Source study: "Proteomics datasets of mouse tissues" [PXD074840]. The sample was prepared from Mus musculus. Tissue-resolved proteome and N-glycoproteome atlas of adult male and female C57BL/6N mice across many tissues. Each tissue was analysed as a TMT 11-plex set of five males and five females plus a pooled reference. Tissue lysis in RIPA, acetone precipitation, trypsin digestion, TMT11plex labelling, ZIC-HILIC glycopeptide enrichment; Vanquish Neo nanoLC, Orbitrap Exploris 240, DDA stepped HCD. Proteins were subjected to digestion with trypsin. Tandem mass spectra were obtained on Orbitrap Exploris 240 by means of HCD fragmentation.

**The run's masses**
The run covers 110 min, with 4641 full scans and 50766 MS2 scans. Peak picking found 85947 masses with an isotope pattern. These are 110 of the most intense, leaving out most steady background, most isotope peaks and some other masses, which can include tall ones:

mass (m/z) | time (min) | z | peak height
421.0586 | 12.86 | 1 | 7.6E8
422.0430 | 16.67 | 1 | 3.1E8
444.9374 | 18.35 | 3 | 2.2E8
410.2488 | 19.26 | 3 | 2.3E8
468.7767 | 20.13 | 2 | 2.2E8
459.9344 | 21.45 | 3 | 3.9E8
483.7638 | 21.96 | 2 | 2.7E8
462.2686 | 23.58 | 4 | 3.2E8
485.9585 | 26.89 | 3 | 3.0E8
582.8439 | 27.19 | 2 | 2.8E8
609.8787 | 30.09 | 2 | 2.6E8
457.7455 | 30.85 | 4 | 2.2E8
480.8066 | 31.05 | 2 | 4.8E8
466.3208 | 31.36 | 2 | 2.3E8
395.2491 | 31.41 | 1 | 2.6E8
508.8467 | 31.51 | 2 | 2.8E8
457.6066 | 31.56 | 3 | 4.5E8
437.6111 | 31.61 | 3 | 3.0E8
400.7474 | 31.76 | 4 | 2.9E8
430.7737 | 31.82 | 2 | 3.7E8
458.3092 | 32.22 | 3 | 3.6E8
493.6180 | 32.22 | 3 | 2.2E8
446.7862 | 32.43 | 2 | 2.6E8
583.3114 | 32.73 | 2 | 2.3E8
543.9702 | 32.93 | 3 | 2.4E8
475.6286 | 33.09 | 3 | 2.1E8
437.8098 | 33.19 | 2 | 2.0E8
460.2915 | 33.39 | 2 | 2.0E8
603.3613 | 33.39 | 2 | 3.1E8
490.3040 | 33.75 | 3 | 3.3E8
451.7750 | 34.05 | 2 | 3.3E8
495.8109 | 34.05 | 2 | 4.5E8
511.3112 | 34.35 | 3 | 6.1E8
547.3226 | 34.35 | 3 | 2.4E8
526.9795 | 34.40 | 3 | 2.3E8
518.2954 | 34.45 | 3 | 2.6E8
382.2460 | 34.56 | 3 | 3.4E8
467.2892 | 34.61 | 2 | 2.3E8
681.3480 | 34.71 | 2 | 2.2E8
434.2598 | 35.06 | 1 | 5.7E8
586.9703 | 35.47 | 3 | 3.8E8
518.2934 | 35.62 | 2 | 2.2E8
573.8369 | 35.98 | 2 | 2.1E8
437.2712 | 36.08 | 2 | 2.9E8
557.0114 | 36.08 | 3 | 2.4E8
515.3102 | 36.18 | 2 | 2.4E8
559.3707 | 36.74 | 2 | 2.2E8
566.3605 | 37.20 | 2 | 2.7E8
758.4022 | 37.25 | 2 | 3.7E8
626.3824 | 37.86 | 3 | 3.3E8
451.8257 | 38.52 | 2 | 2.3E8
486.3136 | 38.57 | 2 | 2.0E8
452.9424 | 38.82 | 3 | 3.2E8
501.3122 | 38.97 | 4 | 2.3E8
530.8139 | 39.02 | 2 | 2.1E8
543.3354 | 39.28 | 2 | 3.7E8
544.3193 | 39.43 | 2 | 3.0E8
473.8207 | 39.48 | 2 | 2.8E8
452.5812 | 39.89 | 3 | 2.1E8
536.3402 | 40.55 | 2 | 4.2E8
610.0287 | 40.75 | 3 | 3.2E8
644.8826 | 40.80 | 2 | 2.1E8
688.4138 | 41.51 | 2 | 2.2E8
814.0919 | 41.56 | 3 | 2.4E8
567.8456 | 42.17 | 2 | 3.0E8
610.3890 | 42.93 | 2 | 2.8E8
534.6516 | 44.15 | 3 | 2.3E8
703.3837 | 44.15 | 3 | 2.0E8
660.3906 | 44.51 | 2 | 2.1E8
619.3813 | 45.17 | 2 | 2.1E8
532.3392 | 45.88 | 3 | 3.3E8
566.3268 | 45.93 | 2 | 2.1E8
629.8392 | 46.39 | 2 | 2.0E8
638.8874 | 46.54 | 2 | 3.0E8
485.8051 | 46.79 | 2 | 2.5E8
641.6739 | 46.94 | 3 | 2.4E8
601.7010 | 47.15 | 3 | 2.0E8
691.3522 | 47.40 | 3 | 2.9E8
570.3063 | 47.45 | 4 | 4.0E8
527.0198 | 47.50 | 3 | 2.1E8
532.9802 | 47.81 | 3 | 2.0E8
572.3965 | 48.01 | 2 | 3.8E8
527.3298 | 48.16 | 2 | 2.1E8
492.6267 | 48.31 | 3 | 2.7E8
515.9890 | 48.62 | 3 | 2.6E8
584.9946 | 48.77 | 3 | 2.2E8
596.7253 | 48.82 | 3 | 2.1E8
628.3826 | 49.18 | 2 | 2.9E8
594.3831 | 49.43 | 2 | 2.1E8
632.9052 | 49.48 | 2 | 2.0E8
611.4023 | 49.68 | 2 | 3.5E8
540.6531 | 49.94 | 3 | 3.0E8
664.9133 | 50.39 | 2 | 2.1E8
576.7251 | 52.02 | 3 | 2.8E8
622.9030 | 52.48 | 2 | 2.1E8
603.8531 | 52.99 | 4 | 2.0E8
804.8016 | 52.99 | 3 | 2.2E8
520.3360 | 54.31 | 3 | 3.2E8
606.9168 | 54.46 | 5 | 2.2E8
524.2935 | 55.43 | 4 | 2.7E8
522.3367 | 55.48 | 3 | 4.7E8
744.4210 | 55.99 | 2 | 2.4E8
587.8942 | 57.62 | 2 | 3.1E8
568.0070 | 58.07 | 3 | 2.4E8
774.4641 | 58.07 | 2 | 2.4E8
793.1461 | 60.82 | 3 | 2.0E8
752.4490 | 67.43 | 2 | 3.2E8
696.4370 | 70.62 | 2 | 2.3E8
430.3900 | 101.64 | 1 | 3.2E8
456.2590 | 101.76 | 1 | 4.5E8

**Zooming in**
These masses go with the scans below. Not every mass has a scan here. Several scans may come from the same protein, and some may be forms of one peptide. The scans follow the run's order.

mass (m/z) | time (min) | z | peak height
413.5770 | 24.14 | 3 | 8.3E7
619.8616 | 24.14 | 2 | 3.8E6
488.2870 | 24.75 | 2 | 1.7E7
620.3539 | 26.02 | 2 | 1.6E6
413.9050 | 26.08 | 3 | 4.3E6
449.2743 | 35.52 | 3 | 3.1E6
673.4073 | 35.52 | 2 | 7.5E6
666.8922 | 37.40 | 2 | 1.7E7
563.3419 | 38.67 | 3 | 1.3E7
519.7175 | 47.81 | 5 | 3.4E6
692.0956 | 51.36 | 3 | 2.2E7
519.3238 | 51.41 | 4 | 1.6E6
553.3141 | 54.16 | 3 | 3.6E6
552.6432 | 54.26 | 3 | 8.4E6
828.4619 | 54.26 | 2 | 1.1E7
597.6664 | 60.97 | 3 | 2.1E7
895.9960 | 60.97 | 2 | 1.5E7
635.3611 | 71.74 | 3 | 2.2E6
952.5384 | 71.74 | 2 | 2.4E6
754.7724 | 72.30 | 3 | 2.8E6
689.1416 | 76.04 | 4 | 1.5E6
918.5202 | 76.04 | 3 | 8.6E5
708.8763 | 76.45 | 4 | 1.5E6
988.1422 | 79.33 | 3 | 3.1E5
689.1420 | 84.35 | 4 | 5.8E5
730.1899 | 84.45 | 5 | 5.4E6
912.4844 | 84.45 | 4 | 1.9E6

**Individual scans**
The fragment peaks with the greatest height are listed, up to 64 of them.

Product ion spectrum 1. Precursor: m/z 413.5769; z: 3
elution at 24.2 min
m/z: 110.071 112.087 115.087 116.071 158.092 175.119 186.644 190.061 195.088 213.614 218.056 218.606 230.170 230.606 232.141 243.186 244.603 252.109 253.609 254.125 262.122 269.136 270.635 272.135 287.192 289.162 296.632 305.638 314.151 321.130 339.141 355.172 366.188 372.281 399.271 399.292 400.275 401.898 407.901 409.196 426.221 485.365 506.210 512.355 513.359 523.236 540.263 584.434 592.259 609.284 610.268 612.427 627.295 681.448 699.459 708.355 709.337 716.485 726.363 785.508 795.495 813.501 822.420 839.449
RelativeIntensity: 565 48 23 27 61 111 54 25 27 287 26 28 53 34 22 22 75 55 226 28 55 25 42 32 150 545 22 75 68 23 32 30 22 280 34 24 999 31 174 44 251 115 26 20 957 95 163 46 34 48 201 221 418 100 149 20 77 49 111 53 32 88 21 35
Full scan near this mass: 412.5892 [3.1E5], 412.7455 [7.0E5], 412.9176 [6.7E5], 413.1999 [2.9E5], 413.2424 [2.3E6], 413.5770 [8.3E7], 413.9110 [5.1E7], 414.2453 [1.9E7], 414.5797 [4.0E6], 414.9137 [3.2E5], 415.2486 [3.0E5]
Ions assigned: y1 +R = 175.119, y2 +G = 232.141, y3 +G = 289.162, y4 +H = 426.221, y4^2+ = 213.614, y5 +N = 540.263, y5^2+ = 270.635, y6 +S = 627.295, y6^2+ = 314.151, y7 +V = 726.363, y8 +I = 839.449, b1 +[TMT6plex]-G = 287.192, b2 +I = 400.275, b3 +I = 513.359, b4 +V = 612.427, b5 +S = 699.459, b6 +N = 813.501, y1-17 = 158.092, y3-17 = 272.135, y4-17 = 409.196, y5-17 = 523.236, y5-17^2+ = 262.122, y6-18 = 609.284, y6-17 = 610.268, y6-17^2+ = 305.638, y7-18 = 708.355, y7-17 = 709.337, y7-17^2+ = 355.172, y8-17 = 822.420, b5-18 = 681.448, b6-18 = 795.495, a2 = 372.281, a3 = 485.365, a4 = 584.434, a6 = 785.508, p-17^3+ = 407.901, int(HG) = 195.088, int(NH) = 252.109, int(SNH-18) = 321.130, int(SNH) = 339.141, immonium H = 110.071, immonium R-17 = 112.087, whole tag = 230.170
Potential peptides: {"[TMT6plex]-GIIVSNHGGR": "99%"}
Source protein: 2-Hydroxyacid oxidase 2 (Hao2, Q9NYQ2)

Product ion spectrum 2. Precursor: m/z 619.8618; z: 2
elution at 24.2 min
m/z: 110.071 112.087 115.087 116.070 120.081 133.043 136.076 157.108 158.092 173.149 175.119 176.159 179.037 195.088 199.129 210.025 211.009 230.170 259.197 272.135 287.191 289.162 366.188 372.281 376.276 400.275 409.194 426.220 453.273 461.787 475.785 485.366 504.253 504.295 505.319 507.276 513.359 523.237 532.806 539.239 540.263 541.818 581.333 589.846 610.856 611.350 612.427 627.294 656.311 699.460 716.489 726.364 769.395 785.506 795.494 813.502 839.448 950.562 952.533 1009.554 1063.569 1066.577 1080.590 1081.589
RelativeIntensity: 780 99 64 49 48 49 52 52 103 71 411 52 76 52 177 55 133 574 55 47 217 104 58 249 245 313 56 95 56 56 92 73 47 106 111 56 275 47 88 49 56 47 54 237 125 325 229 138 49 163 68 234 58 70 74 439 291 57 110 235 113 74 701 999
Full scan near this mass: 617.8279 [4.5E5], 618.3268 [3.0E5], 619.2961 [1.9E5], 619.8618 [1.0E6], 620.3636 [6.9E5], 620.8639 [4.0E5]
The same neutral mass as scan 1, at another charge and at about the same time. The peaks in common include that scan's b6, y1, y3, y4, y5, y6, y7 and y8.
Ions assigned: y1 +R = 175.119, y3 +GG = 289.162, y4 +H = 426.220, y5 +N = 540.263, y6 +S = 627.294, y7 +V = 726.364, y8 +I = 839.448, y9 +I = 952.533, b1 +[TMT6plex]-G = 287.191, b2 +I = 400.275, b3 +I = 513.359, b4 +V = 612.427, b5 +S = 699.460, b6 +N = 813.502, b7 +H = 950.562, b7^2+ = 475.785, b8^2+ +G = 504.295, b9^2+ +G = 532.806, y1-18 = 157.108, y1-17 = 158.092, y3-17 = 272.135, y4-17 = 409.194, y5-17 = 523.237, b6-18 = 795.494, a1 = 259.197, a2 = 372.281, a3 = 485.366, a6 = 785.506, p-18^2+ = 610.856, p-17^2+ = 611.350, int(HG) = 195.088, immonium H = 110.071, immonium R-17 = 112.087, whole tag = 230.170
Potential peptides: {"[TMT6plex]-GIIVSNHGGR": "99%"}
Source protein: 2-Hydroxyacid oxidase 2 (Hao2, Q9NYQ2)

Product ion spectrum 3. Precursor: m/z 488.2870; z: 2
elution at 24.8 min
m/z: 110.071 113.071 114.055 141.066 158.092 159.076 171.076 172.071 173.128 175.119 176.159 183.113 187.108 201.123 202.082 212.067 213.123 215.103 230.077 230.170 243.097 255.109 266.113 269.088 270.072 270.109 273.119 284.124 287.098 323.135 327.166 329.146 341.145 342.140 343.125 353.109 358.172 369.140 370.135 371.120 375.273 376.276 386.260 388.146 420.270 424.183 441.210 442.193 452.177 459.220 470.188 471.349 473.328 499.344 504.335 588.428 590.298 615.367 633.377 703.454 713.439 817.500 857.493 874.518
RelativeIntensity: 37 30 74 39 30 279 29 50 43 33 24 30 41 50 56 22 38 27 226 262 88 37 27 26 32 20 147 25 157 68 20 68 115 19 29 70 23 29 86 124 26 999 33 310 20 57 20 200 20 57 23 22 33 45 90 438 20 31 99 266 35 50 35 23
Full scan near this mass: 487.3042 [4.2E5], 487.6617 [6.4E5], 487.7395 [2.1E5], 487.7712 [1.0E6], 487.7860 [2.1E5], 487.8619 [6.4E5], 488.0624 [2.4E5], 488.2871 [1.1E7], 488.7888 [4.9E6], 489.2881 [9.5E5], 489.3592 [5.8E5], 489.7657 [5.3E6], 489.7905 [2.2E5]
Ions assigned: y1 +K[TMT6plex] = 376.276, y3 +VL = 588.428, y4 +D = 703.454, y5 +N = 817.500, y6 +G = 874.518, b2 +TG = 159.076, b3 +N = 273.119, b4 +D = 388.146, y2-18 = 471.349, y6-17 = 857.493, b2-18 = 141.066, b3-18 = 255.109, b4-18 = 370.135, b4-17 = 371.120, b5-17 = 470.188, int(GN) = 172.071, int(DV-28) = 187.108, int(ND-28) = 202.082, int(DV) = 215.103, int(ND) = 230.077, int(GND) = 287.098, int(NDV) = 329.146, whole tag = 230.170
Potential peptides: {"TGNDVLK[TMT6plex]": "95%"}
Source protein: 2-Hydroxyacid oxidase 2 (Hao2, Q9NYQ2)

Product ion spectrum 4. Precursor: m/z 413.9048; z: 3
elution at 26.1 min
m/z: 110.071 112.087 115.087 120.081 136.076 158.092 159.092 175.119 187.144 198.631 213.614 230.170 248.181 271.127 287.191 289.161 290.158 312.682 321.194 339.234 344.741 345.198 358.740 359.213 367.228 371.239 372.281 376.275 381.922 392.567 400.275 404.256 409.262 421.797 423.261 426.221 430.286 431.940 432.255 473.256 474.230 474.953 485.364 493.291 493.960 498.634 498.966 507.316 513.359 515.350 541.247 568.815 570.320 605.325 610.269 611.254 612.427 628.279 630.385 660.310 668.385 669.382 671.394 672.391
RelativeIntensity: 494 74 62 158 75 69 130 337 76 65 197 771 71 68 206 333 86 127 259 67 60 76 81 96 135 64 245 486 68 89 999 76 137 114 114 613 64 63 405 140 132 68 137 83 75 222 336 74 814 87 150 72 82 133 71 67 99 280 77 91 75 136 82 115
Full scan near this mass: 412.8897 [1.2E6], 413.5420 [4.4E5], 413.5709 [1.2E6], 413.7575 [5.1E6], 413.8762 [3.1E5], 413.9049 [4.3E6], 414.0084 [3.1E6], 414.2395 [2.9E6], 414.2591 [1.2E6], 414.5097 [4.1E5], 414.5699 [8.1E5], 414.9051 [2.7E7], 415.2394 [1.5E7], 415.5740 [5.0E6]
Against scan 2, this peptide measures about 0.98 Da heavier. Recurring here: scan 2's b1, b2, b3, b4, y1, y3 and y4. Moved by the same mass: scan 2's y5 to 541.247, y6 to 628.279.
Ions assigned: y1 +R = 175.119, y3 +GG = 289.161, y4 +H = 426.221, y4^2+ = 213.614, y5 +N[Deamidated] = 541.247, y5^2+ = 271.127, y6 +S = 628.279, b1 +[TMT6plex]-G = 287.191, b2 +I = 400.275, b3 +I = 513.359, b4 +V = 612.427, y1-17 = 158.092, y6-18 = 610.269, y6-17 = 611.254, a2 = 372.281, a3 = 485.364, immonium H = 110.071, immonium R-17 = 112.087, whole tag = 230.170
Potential peptides: {"[TMT6plex]-GIIVSN[Deamidated]HGGR": "99%"}
Source protein: 2-Hydroxyacid oxidase 2 (Hao2, Q9NYQ2)

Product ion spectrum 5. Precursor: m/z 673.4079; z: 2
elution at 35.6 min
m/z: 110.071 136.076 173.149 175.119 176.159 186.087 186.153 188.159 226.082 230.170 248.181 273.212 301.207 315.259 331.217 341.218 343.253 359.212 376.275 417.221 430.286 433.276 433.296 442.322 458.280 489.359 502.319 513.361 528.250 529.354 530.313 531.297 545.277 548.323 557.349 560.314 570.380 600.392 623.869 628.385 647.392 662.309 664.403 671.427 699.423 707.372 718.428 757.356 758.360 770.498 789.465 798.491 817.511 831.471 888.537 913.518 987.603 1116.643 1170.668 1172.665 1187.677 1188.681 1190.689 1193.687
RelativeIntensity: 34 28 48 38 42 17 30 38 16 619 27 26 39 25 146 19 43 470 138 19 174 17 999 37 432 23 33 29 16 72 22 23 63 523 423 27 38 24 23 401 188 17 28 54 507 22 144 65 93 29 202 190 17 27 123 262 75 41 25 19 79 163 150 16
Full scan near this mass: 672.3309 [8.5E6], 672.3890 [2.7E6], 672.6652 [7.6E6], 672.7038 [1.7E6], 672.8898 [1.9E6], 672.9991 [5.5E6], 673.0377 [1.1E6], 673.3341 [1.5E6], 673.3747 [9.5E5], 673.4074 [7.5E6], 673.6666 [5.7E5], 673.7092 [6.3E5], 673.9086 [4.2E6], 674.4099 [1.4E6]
Ions assigned: y1 +K[TMT6plex] = 376.275, y2 +G = 433.296, y3 +N[Deamidated] = 548.323, y4 +V = 647.392, y5 +A = 718.428, y6 +A = 789.465, y7 +V = 888.537, y8 +V = 987.603, b1 +[TMT6plex]-E = 359.212, b2 +V = 458.280, b3 +V = 557.349, b4 +A = 628.385, b5 +A = 699.423, b6 +V = 798.491, b7 +N[Deamidated] = 913.518, y3-18 = 530.313, y3-17 = 531.297, a1 = 331.217, a2 = 430.286, a3 = 529.354, a4 = 600.392, a5 = 671.427, a6 = 770.498, p-18^2+ = 664.403, int(VVAA) = 341.218, whole tag = 230.170
Potential peptides: {"[TMT6plex]-EVVAAVN[Deamidated]GK[TMT6plex]": "99%"}
Source protein: 2-Hydroxyacid oxidase 2 (Hao2, Q9NYQ2)

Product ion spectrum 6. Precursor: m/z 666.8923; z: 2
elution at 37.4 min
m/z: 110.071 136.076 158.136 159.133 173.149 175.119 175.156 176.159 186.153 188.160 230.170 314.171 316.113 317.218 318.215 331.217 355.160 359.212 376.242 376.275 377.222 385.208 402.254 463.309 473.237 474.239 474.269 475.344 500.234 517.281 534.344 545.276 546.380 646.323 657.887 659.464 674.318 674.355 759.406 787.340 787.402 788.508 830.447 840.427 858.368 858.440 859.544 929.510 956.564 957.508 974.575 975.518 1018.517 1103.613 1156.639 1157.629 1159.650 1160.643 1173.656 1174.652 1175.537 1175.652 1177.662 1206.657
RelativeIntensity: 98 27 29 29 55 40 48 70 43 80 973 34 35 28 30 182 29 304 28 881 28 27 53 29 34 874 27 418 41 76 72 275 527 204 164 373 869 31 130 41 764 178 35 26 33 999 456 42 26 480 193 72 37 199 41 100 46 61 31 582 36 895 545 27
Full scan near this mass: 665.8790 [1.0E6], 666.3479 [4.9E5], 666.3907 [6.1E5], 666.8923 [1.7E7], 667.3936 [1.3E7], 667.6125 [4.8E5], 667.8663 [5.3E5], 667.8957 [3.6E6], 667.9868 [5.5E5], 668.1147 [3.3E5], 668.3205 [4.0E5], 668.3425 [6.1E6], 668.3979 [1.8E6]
Ions assigned: y1 +K[TMT6plex] = 376.275, y2 +V = 475.344, y3 +A = 546.380, y4 +L = 659.464, y5 +E = 788.508, y6 +A = 859.544, y7 +D = 974.575, b1 +[TMT6plex]-E = 359.212, b2 +D = 474.239, b3 +A = 545.276, b4 +E = 674.318, b5 +L = 787.402, b6 +A = 858.440, b7 +V = 957.508, y7-18 = 956.564, b6-18 = 840.427, a1 = 331.217, a3 = 517.281, a4 = 646.323, a5 = 759.406, a6 = 830.447, a7 = 929.510, p-18^2+ = 657.887, int(AEL) = 314.171, int(DAE) = 316.113, int(AELA) = 385.208, whole tag = 230.170
Potential peptides: {"[TMT6plex]-EDAELAVK[TMT6plex]": "99%"}
Source protein: 2-Hydroxyacid oxidase 2 (Hao2, Q9NYQ2)

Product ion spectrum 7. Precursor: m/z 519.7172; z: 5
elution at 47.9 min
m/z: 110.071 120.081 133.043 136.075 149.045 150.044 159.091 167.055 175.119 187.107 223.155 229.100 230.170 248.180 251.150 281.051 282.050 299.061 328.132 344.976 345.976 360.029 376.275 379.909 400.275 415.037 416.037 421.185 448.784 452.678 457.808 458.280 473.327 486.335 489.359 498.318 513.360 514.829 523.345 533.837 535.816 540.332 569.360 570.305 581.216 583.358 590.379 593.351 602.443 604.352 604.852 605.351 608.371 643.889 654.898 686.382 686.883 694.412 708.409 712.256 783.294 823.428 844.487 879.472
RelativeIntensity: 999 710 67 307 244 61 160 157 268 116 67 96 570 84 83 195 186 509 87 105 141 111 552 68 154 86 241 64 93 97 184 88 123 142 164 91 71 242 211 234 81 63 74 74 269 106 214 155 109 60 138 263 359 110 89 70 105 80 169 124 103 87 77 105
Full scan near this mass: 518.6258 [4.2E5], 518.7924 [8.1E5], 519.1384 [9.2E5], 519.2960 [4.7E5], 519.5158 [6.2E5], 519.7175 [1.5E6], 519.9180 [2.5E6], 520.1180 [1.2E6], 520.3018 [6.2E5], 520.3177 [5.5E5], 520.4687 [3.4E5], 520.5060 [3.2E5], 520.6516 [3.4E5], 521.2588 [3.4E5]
Ions assigned: y1 +R = 175.119, y5^2+ = 448.784, y6^2+ +V = 498.318, y7^2+ +A = 533.837, y8^2+ +L = 590.379, y9^2+ +E = 654.898, b2 +[TMT6plex]-GI = 400.275, b3 +L = 513.360, b5^2+ +TK[TMT6plex] = 486.335, b7^2+ +ED = 608.371, b8^2+ +A = 643.889, b9^2+ +E = 708.409, immonium H = 110.071, whole tag = 230.170
Potential peptides: {"[TMT6plex]-GILTK[TMT6plex]EDAELAVK[TMT6plex]HNIR": "99%"}
Source protein: 2-Hydroxyacid oxidase 2 (Hao2, Q9NYQ2)

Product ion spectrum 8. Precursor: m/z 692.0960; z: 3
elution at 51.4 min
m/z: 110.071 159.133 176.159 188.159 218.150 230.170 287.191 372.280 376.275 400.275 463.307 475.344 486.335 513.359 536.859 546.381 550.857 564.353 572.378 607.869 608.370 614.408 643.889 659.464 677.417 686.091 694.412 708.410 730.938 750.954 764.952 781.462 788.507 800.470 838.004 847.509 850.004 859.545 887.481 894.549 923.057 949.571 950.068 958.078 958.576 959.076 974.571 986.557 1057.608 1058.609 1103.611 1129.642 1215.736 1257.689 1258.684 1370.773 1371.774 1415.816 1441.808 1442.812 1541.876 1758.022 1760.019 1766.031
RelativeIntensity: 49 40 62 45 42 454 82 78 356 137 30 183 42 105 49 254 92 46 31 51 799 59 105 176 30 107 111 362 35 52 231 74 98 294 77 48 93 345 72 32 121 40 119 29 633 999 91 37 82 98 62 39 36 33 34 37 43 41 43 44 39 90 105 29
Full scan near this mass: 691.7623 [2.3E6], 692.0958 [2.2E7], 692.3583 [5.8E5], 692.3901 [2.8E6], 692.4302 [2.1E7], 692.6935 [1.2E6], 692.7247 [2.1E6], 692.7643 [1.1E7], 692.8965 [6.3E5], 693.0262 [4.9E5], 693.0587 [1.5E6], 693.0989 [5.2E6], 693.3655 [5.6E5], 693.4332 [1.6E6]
Relative to scan 7, this peptide measures about 520.28 Da lighter. Recurring here: that scan's b2, b3, b5^2+, b7^2+, b8^2+ and b9^2+.
Ions assigned: y1 +K[TMT6plex] = 376.275, y2 +V = 475.344, y3 +A = 546.381, y4 +L = 659.464, y5 +E = 788.507, y6 +A = 859.545, y7 +D = 974.571, y8 +E = 1103.611, y9^2+ +K[TMT6plex] = 730.938, y10^2+ +T = 781.462, y11^2+ +L = 838.004, y12^2+ +I = 894.549, b1 +[TMT6plex]-G = 287.191, b2 +I = 400.275, b3 +L = 513.359, b4 +T = 614.408, b5^2+ +K[TMT6plex] = 486.335, b6^2+ +E = 550.857, b7 +D = 1215.736, b7^2+ = 608.370, b8^2+ +A = 643.889, b9 +E = 1415.816, b9^2+ = 708.410, b10^2+ +L = 764.952, b11^2+ +A = 800.470, b12^2+ +V = 850.004, a2 = 372.280, p-18^3+ = 686.091, whole tag = 230.170
Potential peptides: {"[TMT6plex]-GILTK[TMT6plex]EDAELAVK[TMT6plex]": "99%"}
Source protein: 2-Hydroxyacid oxidase 2 (Hao2, Q9NYQ2)

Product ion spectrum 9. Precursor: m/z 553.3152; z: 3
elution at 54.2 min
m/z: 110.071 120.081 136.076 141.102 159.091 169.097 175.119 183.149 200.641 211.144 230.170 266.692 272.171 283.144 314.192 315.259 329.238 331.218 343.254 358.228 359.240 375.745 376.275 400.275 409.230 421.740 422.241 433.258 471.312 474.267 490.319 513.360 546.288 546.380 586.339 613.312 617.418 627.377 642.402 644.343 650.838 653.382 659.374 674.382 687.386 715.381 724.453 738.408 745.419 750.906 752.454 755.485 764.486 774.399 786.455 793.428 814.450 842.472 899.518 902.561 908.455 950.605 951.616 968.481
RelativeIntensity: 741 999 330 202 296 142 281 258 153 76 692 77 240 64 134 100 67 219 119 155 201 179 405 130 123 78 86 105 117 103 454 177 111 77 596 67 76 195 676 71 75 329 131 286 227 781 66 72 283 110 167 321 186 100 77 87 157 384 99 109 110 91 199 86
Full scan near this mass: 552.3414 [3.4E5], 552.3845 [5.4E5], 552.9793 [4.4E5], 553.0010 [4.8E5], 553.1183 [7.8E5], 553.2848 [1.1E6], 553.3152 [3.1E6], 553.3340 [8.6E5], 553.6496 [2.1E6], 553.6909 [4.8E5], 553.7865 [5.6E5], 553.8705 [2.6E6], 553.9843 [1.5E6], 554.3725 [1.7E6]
Ions assigned: y1 +R = 175.119, y3 +AL = 359.240, y4 +D = 474.267, y6 +SI = 674.382, y7 +A = 745.419, y8 +P = 842.472, y8^2+ = 421.740, b1 +[TMT6plex]-Q = 358.228, b2 +L = 471.312, b3 +D = 586.339, b4 +E = 715.381, b5 +V = 814.450, a4 = 687.386, a5 = 786.455, whole tag = 230.170, y8^2+ isotope = 422.241
Potential peptides: {"[TMT6plex]-QLDEVPASIDALR picked at isotope +2": "99%"}
Source protein: 2-Hydroxyacid oxidase 2 (Hao2, Q9NYQ2)

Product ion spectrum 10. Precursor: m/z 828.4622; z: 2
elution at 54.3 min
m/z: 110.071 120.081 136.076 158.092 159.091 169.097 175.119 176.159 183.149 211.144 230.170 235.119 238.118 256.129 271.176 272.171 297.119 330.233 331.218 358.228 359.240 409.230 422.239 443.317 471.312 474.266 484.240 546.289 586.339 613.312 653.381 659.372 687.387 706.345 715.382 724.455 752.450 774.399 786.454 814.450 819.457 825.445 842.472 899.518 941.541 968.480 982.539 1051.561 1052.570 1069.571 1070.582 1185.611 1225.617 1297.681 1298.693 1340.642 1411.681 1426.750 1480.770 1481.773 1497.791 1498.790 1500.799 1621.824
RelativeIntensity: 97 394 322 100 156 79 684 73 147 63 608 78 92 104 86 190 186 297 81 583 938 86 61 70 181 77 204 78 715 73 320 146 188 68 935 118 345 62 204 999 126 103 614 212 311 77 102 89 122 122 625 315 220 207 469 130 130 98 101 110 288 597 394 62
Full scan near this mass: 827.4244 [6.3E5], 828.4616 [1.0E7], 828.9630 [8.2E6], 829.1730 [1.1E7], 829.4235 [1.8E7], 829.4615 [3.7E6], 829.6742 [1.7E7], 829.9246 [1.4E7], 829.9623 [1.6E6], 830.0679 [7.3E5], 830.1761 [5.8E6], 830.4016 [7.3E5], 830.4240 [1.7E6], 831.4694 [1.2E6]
Ions assigned: y1 +R = 175.119, y3 +AL = 359.240, y4 +D = 474.266, y8 = 842.472, y9 +V = 941.541, y10 +E = 1070.582, y11 +D = 1185.611, y12 +L = 1298.693, b1 +[TMT6plex]-Q = 358.228, b2 +L = 471.312, b3 +D = 586.339, b4 +E = 715.382, b5 +V = 814.450, b7 +PA = 982.539, b8 +S = 1069.571, b10 +ID = 1297.681, y1-17 = 158.092, y2-17 = 271.176, y8-17 = 825.445, y10-18 = 1052.570, b8-18 = 1051.561, a1 = 330.233, a2 = 443.317, a4 = 687.387, a5 = 786.454, p-18^2+ = 819.457, int(PA) = 169.097, int(PAS-18) = 238.118, int(PAS) = 256.129, int(PASID) = 484.240, whole tag = 230.170
Potential peptides: {"[TMT6plex]-QLDEVPASIDALR": "99%"}
Source protein: 2-Hydroxyacid oxidase 2 (Hao2, Q9NYQ2)

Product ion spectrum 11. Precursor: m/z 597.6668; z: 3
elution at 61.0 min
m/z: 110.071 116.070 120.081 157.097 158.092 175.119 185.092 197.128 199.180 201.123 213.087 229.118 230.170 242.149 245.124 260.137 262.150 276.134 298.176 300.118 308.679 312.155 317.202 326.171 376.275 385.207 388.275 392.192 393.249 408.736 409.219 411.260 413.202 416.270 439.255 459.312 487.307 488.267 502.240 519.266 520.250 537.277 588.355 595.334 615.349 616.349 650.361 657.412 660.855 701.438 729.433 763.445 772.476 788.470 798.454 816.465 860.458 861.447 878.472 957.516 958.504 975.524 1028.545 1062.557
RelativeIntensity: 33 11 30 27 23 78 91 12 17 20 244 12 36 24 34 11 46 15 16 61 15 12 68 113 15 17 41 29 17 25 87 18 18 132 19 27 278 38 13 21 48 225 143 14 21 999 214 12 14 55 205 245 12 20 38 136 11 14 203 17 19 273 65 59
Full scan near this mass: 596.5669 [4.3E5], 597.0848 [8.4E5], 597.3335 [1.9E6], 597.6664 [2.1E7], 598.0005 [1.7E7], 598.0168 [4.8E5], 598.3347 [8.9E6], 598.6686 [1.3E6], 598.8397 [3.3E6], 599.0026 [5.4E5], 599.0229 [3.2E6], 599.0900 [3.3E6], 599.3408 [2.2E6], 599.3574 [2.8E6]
Ions assigned: y1 +R = 175.119, y2 +S = 262.150, y3 +F = 409.219, y4 +Q = 537.277, y5 +I = 650.361, y6 +L = 763.445, y7 +D = 878.472, y8 +P = 975.524, y8^2+ = 488.267, y9 +S = 1062.557, b1 +[TMT6plex]-S = 317.202, b2 +V = 416.270, b3 +A = 487.307, b4 +E = 616.349, b5 +I = 729.433, b6 +S = 816.465, b8 +PD = 1028.545, y1-17 = 158.092, y2-17 = 245.124, y3-17 = 392.192, y4-18 = 519.266, y4-17 = 520.250, y4-18^2+ = 260.137, y7-18 = 860.458, y7-17 = 861.447, y8-18 = 957.516, y8-17 = 958.504, b6-18 = 798.454, a2 = 388.275, a3 = 459.312, a4 = 588.355, a5 = 701.438, a6 = 788.470, int(SP-28) = 157.097, int(SP) = 185.092, int(IS) = 201.123, int(PD) = 213.087, int(DL) = 229.118, int(IQ) = 242.149, int(QF) = 276.134, int(ISP) = 298.176, int(SPD) = 300.118, int(PDL) = 326.171, int(ISPD) = 413.202, int(PDLI) = 439.255, immonium F = 120.081, whole tag = 230.170
Potential peptides: {"[TMT6plex]-SVAEISPDLIQFSR": "99%"}
Source protein: 2-Hydroxyacid oxidase 2 (Hao2, Q9NYQ2)

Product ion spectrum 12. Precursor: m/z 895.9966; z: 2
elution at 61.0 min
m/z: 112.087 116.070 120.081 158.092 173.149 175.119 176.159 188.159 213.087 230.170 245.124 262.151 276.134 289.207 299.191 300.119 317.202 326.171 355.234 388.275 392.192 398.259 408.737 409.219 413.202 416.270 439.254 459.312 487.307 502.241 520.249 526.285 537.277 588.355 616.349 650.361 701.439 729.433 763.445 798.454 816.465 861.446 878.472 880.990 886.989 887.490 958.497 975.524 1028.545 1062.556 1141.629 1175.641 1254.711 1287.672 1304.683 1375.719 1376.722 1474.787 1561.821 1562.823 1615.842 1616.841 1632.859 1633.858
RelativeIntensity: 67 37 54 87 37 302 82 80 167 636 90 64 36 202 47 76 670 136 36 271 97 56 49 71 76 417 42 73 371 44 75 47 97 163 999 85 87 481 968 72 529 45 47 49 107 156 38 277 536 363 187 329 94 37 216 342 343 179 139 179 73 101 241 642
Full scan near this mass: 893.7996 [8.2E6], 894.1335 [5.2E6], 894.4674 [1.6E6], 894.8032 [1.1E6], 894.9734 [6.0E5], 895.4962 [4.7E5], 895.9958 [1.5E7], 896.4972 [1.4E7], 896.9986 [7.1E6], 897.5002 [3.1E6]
Same neutral mass as scan 11, in a different charge state and at about the same time. Shared peaks include scan 11's y2, y3, y4, y5, y6, y7, y8 and y9.
Ions assigned: y1 +R = 175.119, y2 +S = 262.151, y3 +F = 409.219, y4 +Q = 537.277, y5 +I = 650.361, y6 +L = 763.445, y7 +D = 878.472, y8 +P = 975.524, y9 +S = 1062.556, y10 +I = 1175.641, y11 +E = 1304.683, y12 +A = 1375.719, y13 +V = 1474.787, b1 +[TMT6plex]-S = 317.202, b2 +V = 416.270, b3 +A = 487.307, b4 +E = 616.349, b5 +I = 729.433, b6 +S = 816.465, b8 +PD = 1028.545, b9 +L = 1141.629, b10 +I = 1254.711, y1-17 = 158.092, y2-17 = 245.124, y3-17 = 392.192, y4-17 = 520.249, y7-17 = 861.446, y8-17 = 958.497, b2-18 = 398.259, b6-18 = 798.454, a1 = 289.207, a2 = 388.275, a3 = 459.312, a4 = 588.355, a5 = 701.439, p-18^2+ = 886.989, int(PD) = 213.087, int(QF) = 276.134, int(SPD) = 300.119, int(PDL) = 326.171, int(LIQ) = 355.234, int(ISPD) = 413.202, int(PDLI) = 439.254, immonium R-17 = 112.087, immonium F = 120.081, whole tag = 230.170, p-18^2+ isotope = 887.490, y12 isotope = 1376.722
Potential peptides: {"[TMT6plex]-SVAEISPDLIQFSR": "99%"}
Source protein: 2-Hydroxyacid oxidase 2 (Hao2, Q9NYQ2)

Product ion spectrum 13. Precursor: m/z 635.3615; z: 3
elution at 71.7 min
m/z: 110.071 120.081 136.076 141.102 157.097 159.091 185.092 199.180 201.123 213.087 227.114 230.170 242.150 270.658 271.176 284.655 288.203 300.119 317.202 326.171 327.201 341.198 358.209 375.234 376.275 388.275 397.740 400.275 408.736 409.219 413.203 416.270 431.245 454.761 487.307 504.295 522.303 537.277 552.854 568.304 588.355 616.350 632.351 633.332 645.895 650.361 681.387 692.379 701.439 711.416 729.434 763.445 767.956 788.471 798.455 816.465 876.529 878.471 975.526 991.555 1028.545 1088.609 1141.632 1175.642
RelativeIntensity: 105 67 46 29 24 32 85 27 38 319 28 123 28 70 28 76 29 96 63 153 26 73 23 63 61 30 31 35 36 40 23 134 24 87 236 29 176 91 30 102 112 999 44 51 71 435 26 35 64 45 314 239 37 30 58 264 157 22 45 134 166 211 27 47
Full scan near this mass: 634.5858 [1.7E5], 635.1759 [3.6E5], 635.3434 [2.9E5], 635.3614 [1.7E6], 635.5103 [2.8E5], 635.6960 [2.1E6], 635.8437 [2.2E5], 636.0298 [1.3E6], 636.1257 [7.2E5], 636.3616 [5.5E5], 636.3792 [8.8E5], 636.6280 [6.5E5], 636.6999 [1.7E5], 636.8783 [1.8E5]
Against scan 12, the neutral mass is about 113.08 Da heavier. Shared peaks include scan 12's b1, b2, b3, b4, b5, b6, b8 and b9. Moved by the same mass: scan 12's y1 to 288.203 (y2 here), y2 to 375.234 (y3 here), y3 to 522.303 (y4 here), y4 to 650.361 (y5 here), y5 to 763.445 (y6 here).
Ions assigned: y2 +RL = 288.203, y3 +S = 375.234, y4 +F = 522.303, y5 +Q = 650.361, y6 +I = 763.445, y7 +L = 876.529, y8 +D = 991.555, y9 +P = 1088.609, y10 +S = 1175.642, b1 +[TMT6plex]-S = 317.202, b2 +V = 416.270, b3 +A = 487.307, b4 +E = 616.350, b5 +I = 729.434, b6 +S = 816.465, b8 +PD = 1028.545, b9 +L = 1141.632, y2-17 = 271.176, y3-17 = 358.209, y4-18 = 504.295, y5-18 = 632.351, y5-17 = 633.332, b5-18 = 711.416, b6-18 = 798.455, b14-17^2+ = 878.471, a2 = 388.275, a4 = 588.355, a5 = 701.439, a6 = 788.471, int(SP-28) = 157.097, int(SP) = 185.092, int(IS) = 201.123, int(PD) = 213.087, int(IQ) = 242.150, int(SPD) = 300.119, int(PDL) = 326.171, int(ISPD) = 413.203, immonium F = 120.081, whole tag = 230.170
Potential peptides: {"[TMT6plex]-SVAEISPDLIQFSRL": "99%"}
Source protein: 2-Hydroxyacid oxidase 2 (Hao2, Q9NYQ2)

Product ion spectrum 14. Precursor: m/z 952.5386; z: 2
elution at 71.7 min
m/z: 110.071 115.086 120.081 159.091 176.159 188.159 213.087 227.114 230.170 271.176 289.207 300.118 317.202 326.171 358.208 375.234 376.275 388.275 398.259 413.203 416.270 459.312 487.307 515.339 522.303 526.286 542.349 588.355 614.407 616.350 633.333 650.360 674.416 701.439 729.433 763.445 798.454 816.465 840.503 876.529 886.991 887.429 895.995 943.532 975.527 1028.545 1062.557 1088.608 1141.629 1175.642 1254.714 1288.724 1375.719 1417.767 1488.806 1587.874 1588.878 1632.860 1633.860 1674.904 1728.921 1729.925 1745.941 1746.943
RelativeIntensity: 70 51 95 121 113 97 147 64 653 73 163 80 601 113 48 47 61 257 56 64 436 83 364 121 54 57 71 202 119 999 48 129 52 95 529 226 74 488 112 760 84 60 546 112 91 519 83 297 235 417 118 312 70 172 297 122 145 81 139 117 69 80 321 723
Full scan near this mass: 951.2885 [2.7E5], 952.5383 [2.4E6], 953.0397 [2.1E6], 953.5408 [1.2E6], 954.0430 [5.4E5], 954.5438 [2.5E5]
The same neutral mass as scan 13, in a different charge state and at about the same time. Recurring here: that scan's b9, y3, y4, y5, y6, y7, y9 and y10.
Ions assigned: y3 +SRL = 375.234, y4 +F = 522.303, y5 +Q = 650.360, y6 +I = 763.445, y7 +L = 876.529, y9 +PD = 1088.608, y10 +S = 1175.642, y11 +I = 1288.724, y12 +E = 1417.767, y13 +A = 1488.806, y14 +V = 1587.874, b1 +[TMT6plex]-S = 317.202, b2 +V = 416.270, b3 +A = 487.307, b4 +E = 616.350, b5 +I = 729.433, b6 +S = 816.465, b8 +PD = 1028.545, b9 +L = 1141.629, b10 +I = 1254.714, b14^2+ = 886.991, y2-17 = 271.176, y3-17 = 358.208, y5-17 = 633.333, b2-18 = 398.259, b6-18 = 798.454, a1 = 289.207, a2 = 388.275, a3 = 459.312, a4 = 588.355, a5 = 701.439, p-18^2+ = 943.532, int(PD) = 213.087, int(SPD) = 300.118, int(PDL) = 326.171, int(ISPD) = 413.203, immonium F = 120.081, whole tag = 230.170, y14 isotope = 1588.878
Potential peptides: {"[TMT6plex]-SVAEISPDLIQFSRL": "99%"}
Source protein: 2-Hydroxyacid oxidase 2 (Hao2, Q9NYQ2)

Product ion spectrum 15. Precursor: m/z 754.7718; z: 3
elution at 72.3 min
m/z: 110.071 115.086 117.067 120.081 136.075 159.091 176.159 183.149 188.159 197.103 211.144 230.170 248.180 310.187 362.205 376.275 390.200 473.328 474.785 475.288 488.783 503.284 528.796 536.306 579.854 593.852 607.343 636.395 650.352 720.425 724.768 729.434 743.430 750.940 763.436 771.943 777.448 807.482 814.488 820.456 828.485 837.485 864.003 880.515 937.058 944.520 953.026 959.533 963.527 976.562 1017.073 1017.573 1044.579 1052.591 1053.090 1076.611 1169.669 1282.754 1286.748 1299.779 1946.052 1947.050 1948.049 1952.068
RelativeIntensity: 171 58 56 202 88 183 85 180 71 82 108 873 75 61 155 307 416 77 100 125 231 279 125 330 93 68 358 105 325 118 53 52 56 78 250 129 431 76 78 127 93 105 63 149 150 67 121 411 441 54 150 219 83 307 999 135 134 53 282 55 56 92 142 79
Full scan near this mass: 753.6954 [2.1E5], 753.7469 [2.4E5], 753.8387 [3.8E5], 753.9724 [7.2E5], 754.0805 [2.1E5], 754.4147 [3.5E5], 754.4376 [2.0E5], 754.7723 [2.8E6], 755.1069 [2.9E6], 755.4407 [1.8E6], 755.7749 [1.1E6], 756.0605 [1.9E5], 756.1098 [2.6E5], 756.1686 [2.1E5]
Ions assigned: y1 +K[TMT6plex] = 376.275, y2 +C[Carbamidomethyl] = 536.306, y3 +A = 607.343, y4 +L = 720.425, y5 +G = 777.448, y6 +W = 963.527, y7 +I = 1076.611, y9 +PI = 1286.748, y13^2+ = 880.515, y14^2+ +I = 937.058, b1 +[TMT6plex]-C[Carbamidomethyl] = 390.200, b2 +I = 503.284, b3 +F = 650.352, b4 +L = 763.436, b5 +G = 820.456, b6 +R = 976.562, b6^2+ = 488.783, b8^2+ +PI = 593.852, b9 +I = 1299.779, b10^2+ +W = 743.430, b11^2+ +G = 771.943, b12^2+ +L = 828.485, b13^2+ +A = 864.003, b6-17 = 959.533, b7-17^2+ = 528.796, b8-17 = 1169.669, b9-17 = 1282.754, a1 = 362.205, a2 = 475.288, int(PI-28) = 183.149, int(PI) = 211.144, immonium F = 120.081, immonium W = 159.091, whole tag = 230.170
Potential peptides: {"[TMT6plex]-C[Carbamidomethyl]IFLGRPIIWGLAC[Carbamidomethyl]K[TMT6plex]": "99%"}
Source protein: 2-Hydroxyacid oxidase 2 (Hao2, Q9NYQ2)

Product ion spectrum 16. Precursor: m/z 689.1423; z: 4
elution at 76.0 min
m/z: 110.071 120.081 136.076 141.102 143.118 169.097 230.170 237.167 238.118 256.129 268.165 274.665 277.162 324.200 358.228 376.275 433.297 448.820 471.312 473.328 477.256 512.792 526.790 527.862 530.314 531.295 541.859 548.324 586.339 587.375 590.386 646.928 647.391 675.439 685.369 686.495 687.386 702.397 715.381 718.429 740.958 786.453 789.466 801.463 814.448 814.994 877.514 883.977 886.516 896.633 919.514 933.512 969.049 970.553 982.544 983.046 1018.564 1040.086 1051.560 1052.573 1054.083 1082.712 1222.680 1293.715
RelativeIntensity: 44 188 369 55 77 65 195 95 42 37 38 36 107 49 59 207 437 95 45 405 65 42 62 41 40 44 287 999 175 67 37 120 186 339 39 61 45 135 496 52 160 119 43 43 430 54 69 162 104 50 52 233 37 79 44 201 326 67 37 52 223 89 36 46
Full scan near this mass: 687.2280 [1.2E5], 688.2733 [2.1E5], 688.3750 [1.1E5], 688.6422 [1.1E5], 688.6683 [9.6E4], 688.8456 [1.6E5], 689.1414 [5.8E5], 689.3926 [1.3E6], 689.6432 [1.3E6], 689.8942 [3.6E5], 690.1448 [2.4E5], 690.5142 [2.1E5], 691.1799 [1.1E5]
Compared with scan 5, the neutral mass is about 1407.74 Da heavier. Shared peaks include scan 5's y1, y2, y3, y4, y5 and y6.
Ions assigned: y1 +K[TMT6plex] = 376.275, y2 +G = 433.297, y3 +N[Deamidated] = 548.324, y3^2+ = 274.665, y4 +V = 647.391, y4^2+ = 324.200, y5 +A = 718.429, y6 +A = 789.466, y13^2+ = 786.453, y15^2+ +SI = 886.516, y17^2+ +PA = 970.553, b1 +[TMT6plex]-Q = 358.228, b2 +L = 471.312, b3 +D = 586.339, b4 +E = 715.381, b5 +V = 814.448, b7 +PA = 982.544, b14^2+ = 883.977, b15^2+ +V = 933.512, b16^2+ +V = 983.046, b17^2+ +A = 1018.564, b18^2+ +A = 1054.083, y3-18 = 530.314, y3-17 = 531.295, b8-18 = 1051.560, a4 = 687.386, int(PA-28) = 141.102, int(PA) = 169.097, int(PAS-18) = 238.118, int(PAS) = 256.129, int(VPA) = 268.165, whole tag = 230.170
Potential peptides: {"[TMT6plex]-QLDEVPASIDALREVVAAVN[Deamidated]GK[TMT6plex]": "99%"}
Source protein: 2-Hydroxyacid oxidase 2 (Hao2, Q9NYQ2)

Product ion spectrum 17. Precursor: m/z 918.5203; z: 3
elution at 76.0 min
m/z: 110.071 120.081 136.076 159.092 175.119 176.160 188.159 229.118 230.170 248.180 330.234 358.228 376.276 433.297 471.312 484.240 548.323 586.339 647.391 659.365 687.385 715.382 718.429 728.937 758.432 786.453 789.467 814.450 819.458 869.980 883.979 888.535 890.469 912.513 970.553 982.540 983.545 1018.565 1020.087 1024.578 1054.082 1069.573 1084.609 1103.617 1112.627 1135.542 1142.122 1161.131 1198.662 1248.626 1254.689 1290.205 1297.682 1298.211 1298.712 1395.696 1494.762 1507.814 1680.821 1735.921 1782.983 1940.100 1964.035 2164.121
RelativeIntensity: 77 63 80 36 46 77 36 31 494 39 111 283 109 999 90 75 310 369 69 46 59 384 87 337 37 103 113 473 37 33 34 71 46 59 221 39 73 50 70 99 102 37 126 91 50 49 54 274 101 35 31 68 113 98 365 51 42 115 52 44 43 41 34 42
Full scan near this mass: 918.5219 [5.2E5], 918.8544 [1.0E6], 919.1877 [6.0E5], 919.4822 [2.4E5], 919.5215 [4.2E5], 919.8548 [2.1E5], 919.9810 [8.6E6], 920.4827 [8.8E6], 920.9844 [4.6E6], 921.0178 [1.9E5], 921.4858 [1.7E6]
The same neutral mass as scan 16, in a different charge state and at about the same time. The peaks in common include that scan's y1, y2, y3, y4, y5, y6, y13^2+ and y17^2+.
Ions assigned: y1 +K[TMT6plex] = 376.276, y2 +G = 433.297, y3 +N[Deamidated] = 548.323, y4 +V = 647.391, y5 +A = 718.429, y6 +A = 789.467, y7 +V = 888.535, y12^2+ = 728.937, y13^2+ +D = 786.453, y17 = 1940.100, y17^2+ = 970.553, y18^2+ +V = 1020.087, y19^2+ +E = 1084.609, y20^2+ +D = 1142.122, y21^2+ +L = 1198.662, b1 +[TMT6plex]-Q = 358.228, b2 +L = 471.312, b3 +D = 586.339, b4 +E = 715.382, b5 +V = 814.450, b7 +PA = 982.540, b8 +S = 1069.573, b10 +ID = 1297.682, b13^2+ +ALR = 819.458, b14^2+ +E = 883.979, b17^2+ +VVA = 1018.565, b18^2+ +A = 1054.082, b19^2+ +V = 1103.617, b20^2+ +N[Deamidated] = 1161.131, a1 = 330.234, a4 = 687.385, p-18^3+ = 912.513, int(LD) = 229.118, int(PASID) = 484.240, whole tag = 230.170
Potential peptides: {"[TMT6plex]-QLDEVPASIDALREVVAAVN[Deamidated]GK[TMT6plex]": "99%"}
Source protein: 2-Hydroxyacid oxidase 2 (Hao2, Q9NYQ2)

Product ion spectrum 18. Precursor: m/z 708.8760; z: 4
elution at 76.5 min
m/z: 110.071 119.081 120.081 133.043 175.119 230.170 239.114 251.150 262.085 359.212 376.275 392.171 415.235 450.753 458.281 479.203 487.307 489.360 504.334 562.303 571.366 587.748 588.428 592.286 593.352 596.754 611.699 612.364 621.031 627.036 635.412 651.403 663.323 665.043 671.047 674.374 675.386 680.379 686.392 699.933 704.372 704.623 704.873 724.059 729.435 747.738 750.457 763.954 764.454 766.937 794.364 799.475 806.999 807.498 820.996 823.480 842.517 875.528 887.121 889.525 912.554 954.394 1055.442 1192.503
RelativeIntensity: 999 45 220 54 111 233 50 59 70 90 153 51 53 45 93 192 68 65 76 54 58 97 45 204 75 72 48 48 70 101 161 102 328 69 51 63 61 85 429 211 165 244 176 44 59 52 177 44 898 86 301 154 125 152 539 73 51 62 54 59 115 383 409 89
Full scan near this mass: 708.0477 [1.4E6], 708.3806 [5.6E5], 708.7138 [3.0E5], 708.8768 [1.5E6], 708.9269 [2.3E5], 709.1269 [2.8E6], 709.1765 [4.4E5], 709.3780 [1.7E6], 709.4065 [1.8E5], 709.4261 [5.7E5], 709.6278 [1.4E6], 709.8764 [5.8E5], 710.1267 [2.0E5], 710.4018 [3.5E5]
Ions assigned: y1 +R = 175.119, y3 +GC[Carbamidomethyl] = 392.171, y4 +S = 479.203, y5 +L = 592.286, y6 +A = 663.323, y7 +M = 794.364, y8 +C[Carbamidomethyl] = 954.394, y9 +T = 1055.442, y10 +H = 1192.503, y10^2+ = 596.754, b1 +[TMT6plex]-E = 359.212, b2 +V = 458.281, b3 +L = 571.366, b4 +D = 686.392, b5 +I = 799.475, b6 +L = 912.554, b7^2+ +K[TMT6plex] = 635.412, b8^2+ +E = 699.933, b9^2+ +E = 764.454, b10^2+ +L = 820.996, b11^2+ +H = 889.525, b11^3+ = 593.352, b12^3+ +T = 627.036, b13^3+ +C[Carbamidomethyl] = 680.379, b14^3+ +M = 724.059, b15^3+ +A = 747.738, y10-18^2+ = 587.748, p-18^4+ = 704.372, p-17^4+ = 704.623, int(HT) = 239.114, int(LH) = 251.150, int(TC[Carbamidomethyl]) = 262.085, int(K[TMT6plex]E) = 487.307, int(LK[TMT6plex]EE) = 729.435, immonium H = 110.071, immonium C(cam) = 133.043, whole tag = 230.170, p-17^4+ isotope = 704.873
Potential peptides: {"[TMT6plex]-EVLDILK[TMT6plex]EELHTC[Carbamidomethyl]MALSGC[Carbamidomethyl]R": "99%"}
Source protein: 2-Hydroxyacid oxidase 2 (Hao2, Q9NYQ2)

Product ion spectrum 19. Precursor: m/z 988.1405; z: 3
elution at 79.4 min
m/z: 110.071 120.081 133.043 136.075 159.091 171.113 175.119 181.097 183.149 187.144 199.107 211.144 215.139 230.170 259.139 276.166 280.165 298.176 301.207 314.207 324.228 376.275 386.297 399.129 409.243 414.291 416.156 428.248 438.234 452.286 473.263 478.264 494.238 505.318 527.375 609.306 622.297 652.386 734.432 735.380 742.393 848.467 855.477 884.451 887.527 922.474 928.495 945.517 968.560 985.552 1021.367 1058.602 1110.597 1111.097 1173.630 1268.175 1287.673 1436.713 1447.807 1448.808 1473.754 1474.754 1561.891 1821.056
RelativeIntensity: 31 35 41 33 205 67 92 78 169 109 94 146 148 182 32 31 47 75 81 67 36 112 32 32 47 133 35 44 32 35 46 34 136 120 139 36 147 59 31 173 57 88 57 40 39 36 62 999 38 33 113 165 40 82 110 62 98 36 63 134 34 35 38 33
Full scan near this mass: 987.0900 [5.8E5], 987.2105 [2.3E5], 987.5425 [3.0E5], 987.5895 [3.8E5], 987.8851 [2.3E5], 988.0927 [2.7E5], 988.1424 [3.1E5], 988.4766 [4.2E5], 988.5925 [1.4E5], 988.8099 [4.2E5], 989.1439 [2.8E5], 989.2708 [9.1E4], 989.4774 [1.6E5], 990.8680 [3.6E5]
Ions assigned: y1 +R = 175.119, y2 +T = 276.166, y4 +SM = 494.238, y5 +Q = 622.297, y6 +L = 735.380, y7 +L = 848.467, y8 +P = 945.517, y8^2+ = 473.263, y9 +L = 1058.602, y10 +D = 1173.630, y11 +N = 1287.673, y12 +W = 1473.754, b9 = 884.451, y2-17 = 259.139, y8-17 = 928.495, b5-18 = 438.234, int(GL) = 171.113, int(PT-18) = 181.097, int(LP-28) = 183.149, int(PT) = 199.107, int(LP) = 211.144, int(PLS-18) = 280.165, int(PLS) = 298.176, int(LPL) = 324.228, int(LPTP) = 409.243, int(WND) = 416.156, int(PLLQ) = 452.286, immonium C(cam) = 133.043, immonium W = 159.091, y12 isotope = 1474.754
Potential peptides: {"SGLPTPLSMPSSSSC[Carbamidomethyl]WNDLPLLQSMTR": "90%"}
Source protein: 2-Hydroxyacid oxidase 2 (Hao2, Q9NYQ2)

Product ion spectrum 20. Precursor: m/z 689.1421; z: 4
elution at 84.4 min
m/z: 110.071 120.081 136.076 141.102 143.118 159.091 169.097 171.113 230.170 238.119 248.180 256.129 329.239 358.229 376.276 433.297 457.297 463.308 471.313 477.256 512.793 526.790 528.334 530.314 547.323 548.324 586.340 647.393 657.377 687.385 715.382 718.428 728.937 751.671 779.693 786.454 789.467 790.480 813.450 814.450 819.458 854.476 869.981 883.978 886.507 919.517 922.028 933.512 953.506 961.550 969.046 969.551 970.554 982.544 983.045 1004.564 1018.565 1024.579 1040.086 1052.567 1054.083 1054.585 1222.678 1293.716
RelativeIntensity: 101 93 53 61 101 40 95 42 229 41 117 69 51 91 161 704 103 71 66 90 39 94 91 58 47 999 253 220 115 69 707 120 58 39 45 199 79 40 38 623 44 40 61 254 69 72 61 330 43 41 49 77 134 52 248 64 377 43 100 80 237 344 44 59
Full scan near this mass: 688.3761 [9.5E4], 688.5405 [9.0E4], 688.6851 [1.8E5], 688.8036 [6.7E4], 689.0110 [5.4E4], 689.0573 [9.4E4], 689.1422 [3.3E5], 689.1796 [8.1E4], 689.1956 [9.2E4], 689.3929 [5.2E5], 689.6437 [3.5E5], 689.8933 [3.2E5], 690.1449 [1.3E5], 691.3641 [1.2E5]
Same neutral mass as scan 17, in a different charge state, but 8 min later. Shared peaks include that scan's y2, y3, y4, y5, y6, y12^2+, y13^2+ and y17^2+.
Ions assigned: y1 +K[TMT6plex] = 376.276, y2 +G = 433.297, y3 +N[Deamidated] = 548.324, y4 +V = 647.393, y5 +A = 718.428, y6 +A = 789.467, y12^2+ = 728.937, y13^2+ +D = 786.454, y15^2+ +SI = 886.507, y16^2+ +A = 922.028, y17^2+ +P = 970.554, b1 +[TMT6plex]-Q = 358.229, b2 +L = 471.313, b3 +D = 586.340, b4 +E = 715.382, b5 +V = 814.450, b7 +PA = 982.544, b13^2+ = 819.458, b14^2+ +E = 883.978, b15^2+ +V = 933.512, b16^2+ +V = 983.045, b17^2+ +A = 1018.565, b18^2+ +A = 1054.083, y3-18 = 530.314, y17-18^2+ = 961.550, a4 = 687.385, int(PA-28) = 141.102, int(VA-28) = 143.118, int(PA) = 169.097, int(VA) = 171.113, int(PAS-18) = 238.119, int(PAS) = 256.129, whole tag = 230.170, b18^2+ isotope = 1054.585
Potential peptides: {"[TMT6plex]-QLDEVPASIDALREVVAAVN[Deamidated]GK[TMT6plex]": "99%"}
Source protein: 2-Hydroxyacid oxidase 2 (Hao2, Q9NYQ2)

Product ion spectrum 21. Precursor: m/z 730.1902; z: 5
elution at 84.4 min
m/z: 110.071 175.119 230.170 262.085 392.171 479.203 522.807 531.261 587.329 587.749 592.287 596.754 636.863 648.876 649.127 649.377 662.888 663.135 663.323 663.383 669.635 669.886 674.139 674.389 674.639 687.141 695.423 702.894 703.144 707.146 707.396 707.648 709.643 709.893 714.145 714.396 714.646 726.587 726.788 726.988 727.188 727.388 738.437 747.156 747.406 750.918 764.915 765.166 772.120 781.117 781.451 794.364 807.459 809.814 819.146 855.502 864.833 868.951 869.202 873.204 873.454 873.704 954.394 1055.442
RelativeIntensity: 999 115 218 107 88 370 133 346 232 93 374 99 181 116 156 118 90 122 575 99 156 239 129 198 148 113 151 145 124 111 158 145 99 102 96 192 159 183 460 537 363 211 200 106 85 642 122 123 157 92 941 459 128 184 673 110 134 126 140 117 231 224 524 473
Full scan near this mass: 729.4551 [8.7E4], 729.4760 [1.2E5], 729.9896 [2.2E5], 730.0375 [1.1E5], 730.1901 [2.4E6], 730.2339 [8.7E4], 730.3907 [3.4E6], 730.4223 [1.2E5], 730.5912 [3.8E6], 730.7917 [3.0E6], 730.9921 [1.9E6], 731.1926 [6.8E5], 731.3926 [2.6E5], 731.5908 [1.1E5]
Against scan 18, this peptide measures about 814.44 Da heavier. Shared peaks include that scan's y3, y4, y5, y6, y7, y8, y9 and y10^2+. Shifted by that mass, divided by the ion's charge: that scan's b11^3+ to 864.833 (b17^3+ here).
Ions assigned: y1 +R = 175.119, y3 +GC[Carbamidomethyl] = 392.171, y4 +S = 479.203, y5 +L = 592.287, y6 +A = 663.323, y7 +M = 794.364, y8 +C[Carbamidomethyl] = 954.394, y9 +T = 1055.442, y10^2+ +H = 596.754, b3 +[TMT6plex]-GED = 531.261, b6^2+ +GVK[TMT6plex] = 522.807, b7^2+ +E = 587.329, b8^2+ +V = 636.863, b10^2+ +LD = 750.918, b11^2+ +I = 807.459, b13^3+ +LK[TMT6plex] = 695.423, b14^3+ +E = 738.437, b15^3+ +E = 781.451, b16^3+ +L = 819.146, b17^3+ +H = 864.833, y10-18^2+ = 587.749, p-18^5+ = 726.587, p-17^5+ = 726.788, int(TC[Carbamidomethyl]) = 262.085, immonium H = 110.071, whole tag = 230.170, p-17^5+ isotope = 726.988, p-17^5+ 2nd isotope = 727.188, p-17^5+ 3rd isotope = 727.388
Potential peptides: {"[TMT6plex]-GEDGVK[TMT6plex]EVLDILK[TMT6plex]EELHTC[Carbamidomethyl]MALSGC[Carbamidomethyl]R": "99%"}
Source protein: 2-Hydroxyacid oxidase 2 (Hao2, Q9NYQ2)

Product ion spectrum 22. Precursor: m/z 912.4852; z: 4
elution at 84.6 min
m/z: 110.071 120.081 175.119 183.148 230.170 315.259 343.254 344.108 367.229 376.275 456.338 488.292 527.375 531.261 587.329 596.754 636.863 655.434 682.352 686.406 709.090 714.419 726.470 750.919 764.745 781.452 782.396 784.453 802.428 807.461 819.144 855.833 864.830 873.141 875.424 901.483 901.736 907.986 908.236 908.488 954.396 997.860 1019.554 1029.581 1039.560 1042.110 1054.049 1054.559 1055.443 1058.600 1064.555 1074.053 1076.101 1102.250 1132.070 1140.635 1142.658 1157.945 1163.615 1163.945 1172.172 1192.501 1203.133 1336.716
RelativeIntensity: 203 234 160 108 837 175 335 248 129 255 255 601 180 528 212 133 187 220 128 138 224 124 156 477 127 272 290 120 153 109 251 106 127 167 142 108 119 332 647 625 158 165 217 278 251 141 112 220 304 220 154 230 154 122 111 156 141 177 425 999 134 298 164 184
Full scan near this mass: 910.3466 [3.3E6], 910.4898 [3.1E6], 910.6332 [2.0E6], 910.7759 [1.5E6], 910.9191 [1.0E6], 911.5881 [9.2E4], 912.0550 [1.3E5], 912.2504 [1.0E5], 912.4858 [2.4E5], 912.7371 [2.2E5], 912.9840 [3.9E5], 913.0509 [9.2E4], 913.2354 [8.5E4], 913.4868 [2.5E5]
The same neutral mass as scan 21, in a different charge state and at about the same time. Shared peaks include scan 21's b11^2+, b15^3+, b16^3+, b17^3+, y1, y8, y9 and y10^2+.
Ions assigned: y1 +R = 175.119, y8 = 954.396, y9 +T = 1055.443, y10 +H = 1192.501, y10^2+ = 596.754, y16^2+ = 1074.053, y23^3+ = 1039.560, b3 +[TMT6plex]-GED = 531.261, b7^2+ = 587.329, b8^2+ +V = 636.863, b10^2+ +LD = 750.919, b11^2+ +I = 807.461, b15^3+ = 781.452, b16^3+ +L = 819.144, b17^3+ +H = 864.830, p-18^4+ = 907.986, p-17^4+ = 908.236, immonium H = 110.071, whole tag = 230.170, p-17^4+ isotope = 908.488
Potential peptides: {"[TMT6plex]-GEDGVK[TMT6plex]EVLDILK[TMT6plex]EELHTC[Carbamidomethyl]MALSGC[Carbamidomethyl]R": "90%"}
Source protein: 2-Hydroxyacid oxidase 2 (Hao2, Q9NYQ2)

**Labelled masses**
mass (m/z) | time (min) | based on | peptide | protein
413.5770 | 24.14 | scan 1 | [TMT6plex]-GIIVSNHGGR | Hao2
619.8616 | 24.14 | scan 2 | [TMT6plex]-GIIVSNHGGR | Hao2
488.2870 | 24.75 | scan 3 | TGNDVLK[TMT6plex] | Hao2
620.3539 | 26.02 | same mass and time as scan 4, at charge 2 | [TMT6plex]-GIIVSN[Deamidated]HGGR | Hao2
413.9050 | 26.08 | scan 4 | [TMT6plex]-GIIVSN[Deamidated]HGGR | Hao2
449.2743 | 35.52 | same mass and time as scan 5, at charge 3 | [TMT6plex]-EVVAAVN[Deamidated]GK[TMT6plex] | Hao2
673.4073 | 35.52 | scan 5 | [TMT6plex]-EVVAAVN[Deamidated]GK[TMT6plex] | Hao2
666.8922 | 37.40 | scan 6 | [TMT6plex]-EDAELAVK[TMT6plex] | Hao2
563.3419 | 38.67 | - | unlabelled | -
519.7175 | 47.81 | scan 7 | [TMT6plex]-GILTK[TMT6plex]EDAELAVK[TMT6plex]HNIR | Hao2
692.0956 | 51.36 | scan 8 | [TMT6plex]-GILTK[TMT6plex]EDAELAVK[TMT6plex] | Hao2
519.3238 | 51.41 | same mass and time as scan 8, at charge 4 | [TMT6plex]-GILTK[TMT6plex]EDAELAVK[TMT6plex] | Hao2
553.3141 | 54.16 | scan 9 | [TMT6plex]-QLDEVPASIDALR picked at isotope +2 | Hao2
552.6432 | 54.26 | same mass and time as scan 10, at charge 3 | [TMT6plex]-QLDEVPASIDALR | Hao2
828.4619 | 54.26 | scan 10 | [TMT6plex]-QLDEVPASIDALR | Hao2
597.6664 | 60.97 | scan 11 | [TMT6plex]-SVAEISPDLIQFSR | Hao2
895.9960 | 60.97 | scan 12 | [TMT6plex]-SVAEISPDLIQFSR | Hao2
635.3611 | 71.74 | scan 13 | [TMT6plex]-SVAEISPDLIQFSRL | Hao2
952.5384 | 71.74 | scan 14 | [TMT6plex]-SVAEISPDLIQFSRL | Hao2
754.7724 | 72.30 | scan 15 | [TMT6plex]-C[Carbamidomethyl]IFLGRPIIWGLAC[Carbamidomethyl]K[TMT6plex] | Hao2
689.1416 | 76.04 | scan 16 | [TMT6plex]-QLDEVPASIDALREVVAAVN[Deamidated]GK[TMT6plex] | Hao2
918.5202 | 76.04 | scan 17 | [TMT6plex]-QLDEVPASIDALREVVAAVN[Deamidated]GK[TMT6plex] | Hao2
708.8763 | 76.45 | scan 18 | [TMT6plex]-EVLDILK[TMT6plex]EELHTC[Carbamidomethyl]MALSGC[Carbamidomethyl]R | Hao2
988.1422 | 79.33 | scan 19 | SGLPTPLSMPSSSSC[Carbamidomethyl]WNDLPLLQSMTR | Hao2
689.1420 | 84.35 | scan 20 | [TMT6plex]-QLDEVPASIDALREVVAAVN[Deamidated]GK[TMT6plex] | Hao2
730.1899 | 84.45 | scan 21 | [TMT6plex]-GEDGVK[TMT6plex]EVLDILK[TMT6plex]EELHTC[Carbamidomethyl]MALSGC[Carbamidomethyl]R | Hao2
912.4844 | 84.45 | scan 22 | [TMT6plex]-GEDGVK[TMT6plex]EVLDILK[TMT6plex]EELHTC[Carbamidomethyl]MALSGC[Carbamidomethyl]R | Hao2

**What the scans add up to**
- Scans 1, 2, 3, 4, 5, 6, 7, 8, 9, 10, 11, 12, 13, 14, 15, 16, 17, 18, 19, 20, 21 and 22: 14 peptides of 2-Hydroxyacid oxidase 2 (Hao2, Q9NYQ2). These scans cover residues 192-218, 225-273, 284-290 and 298-353 of its 353 residues.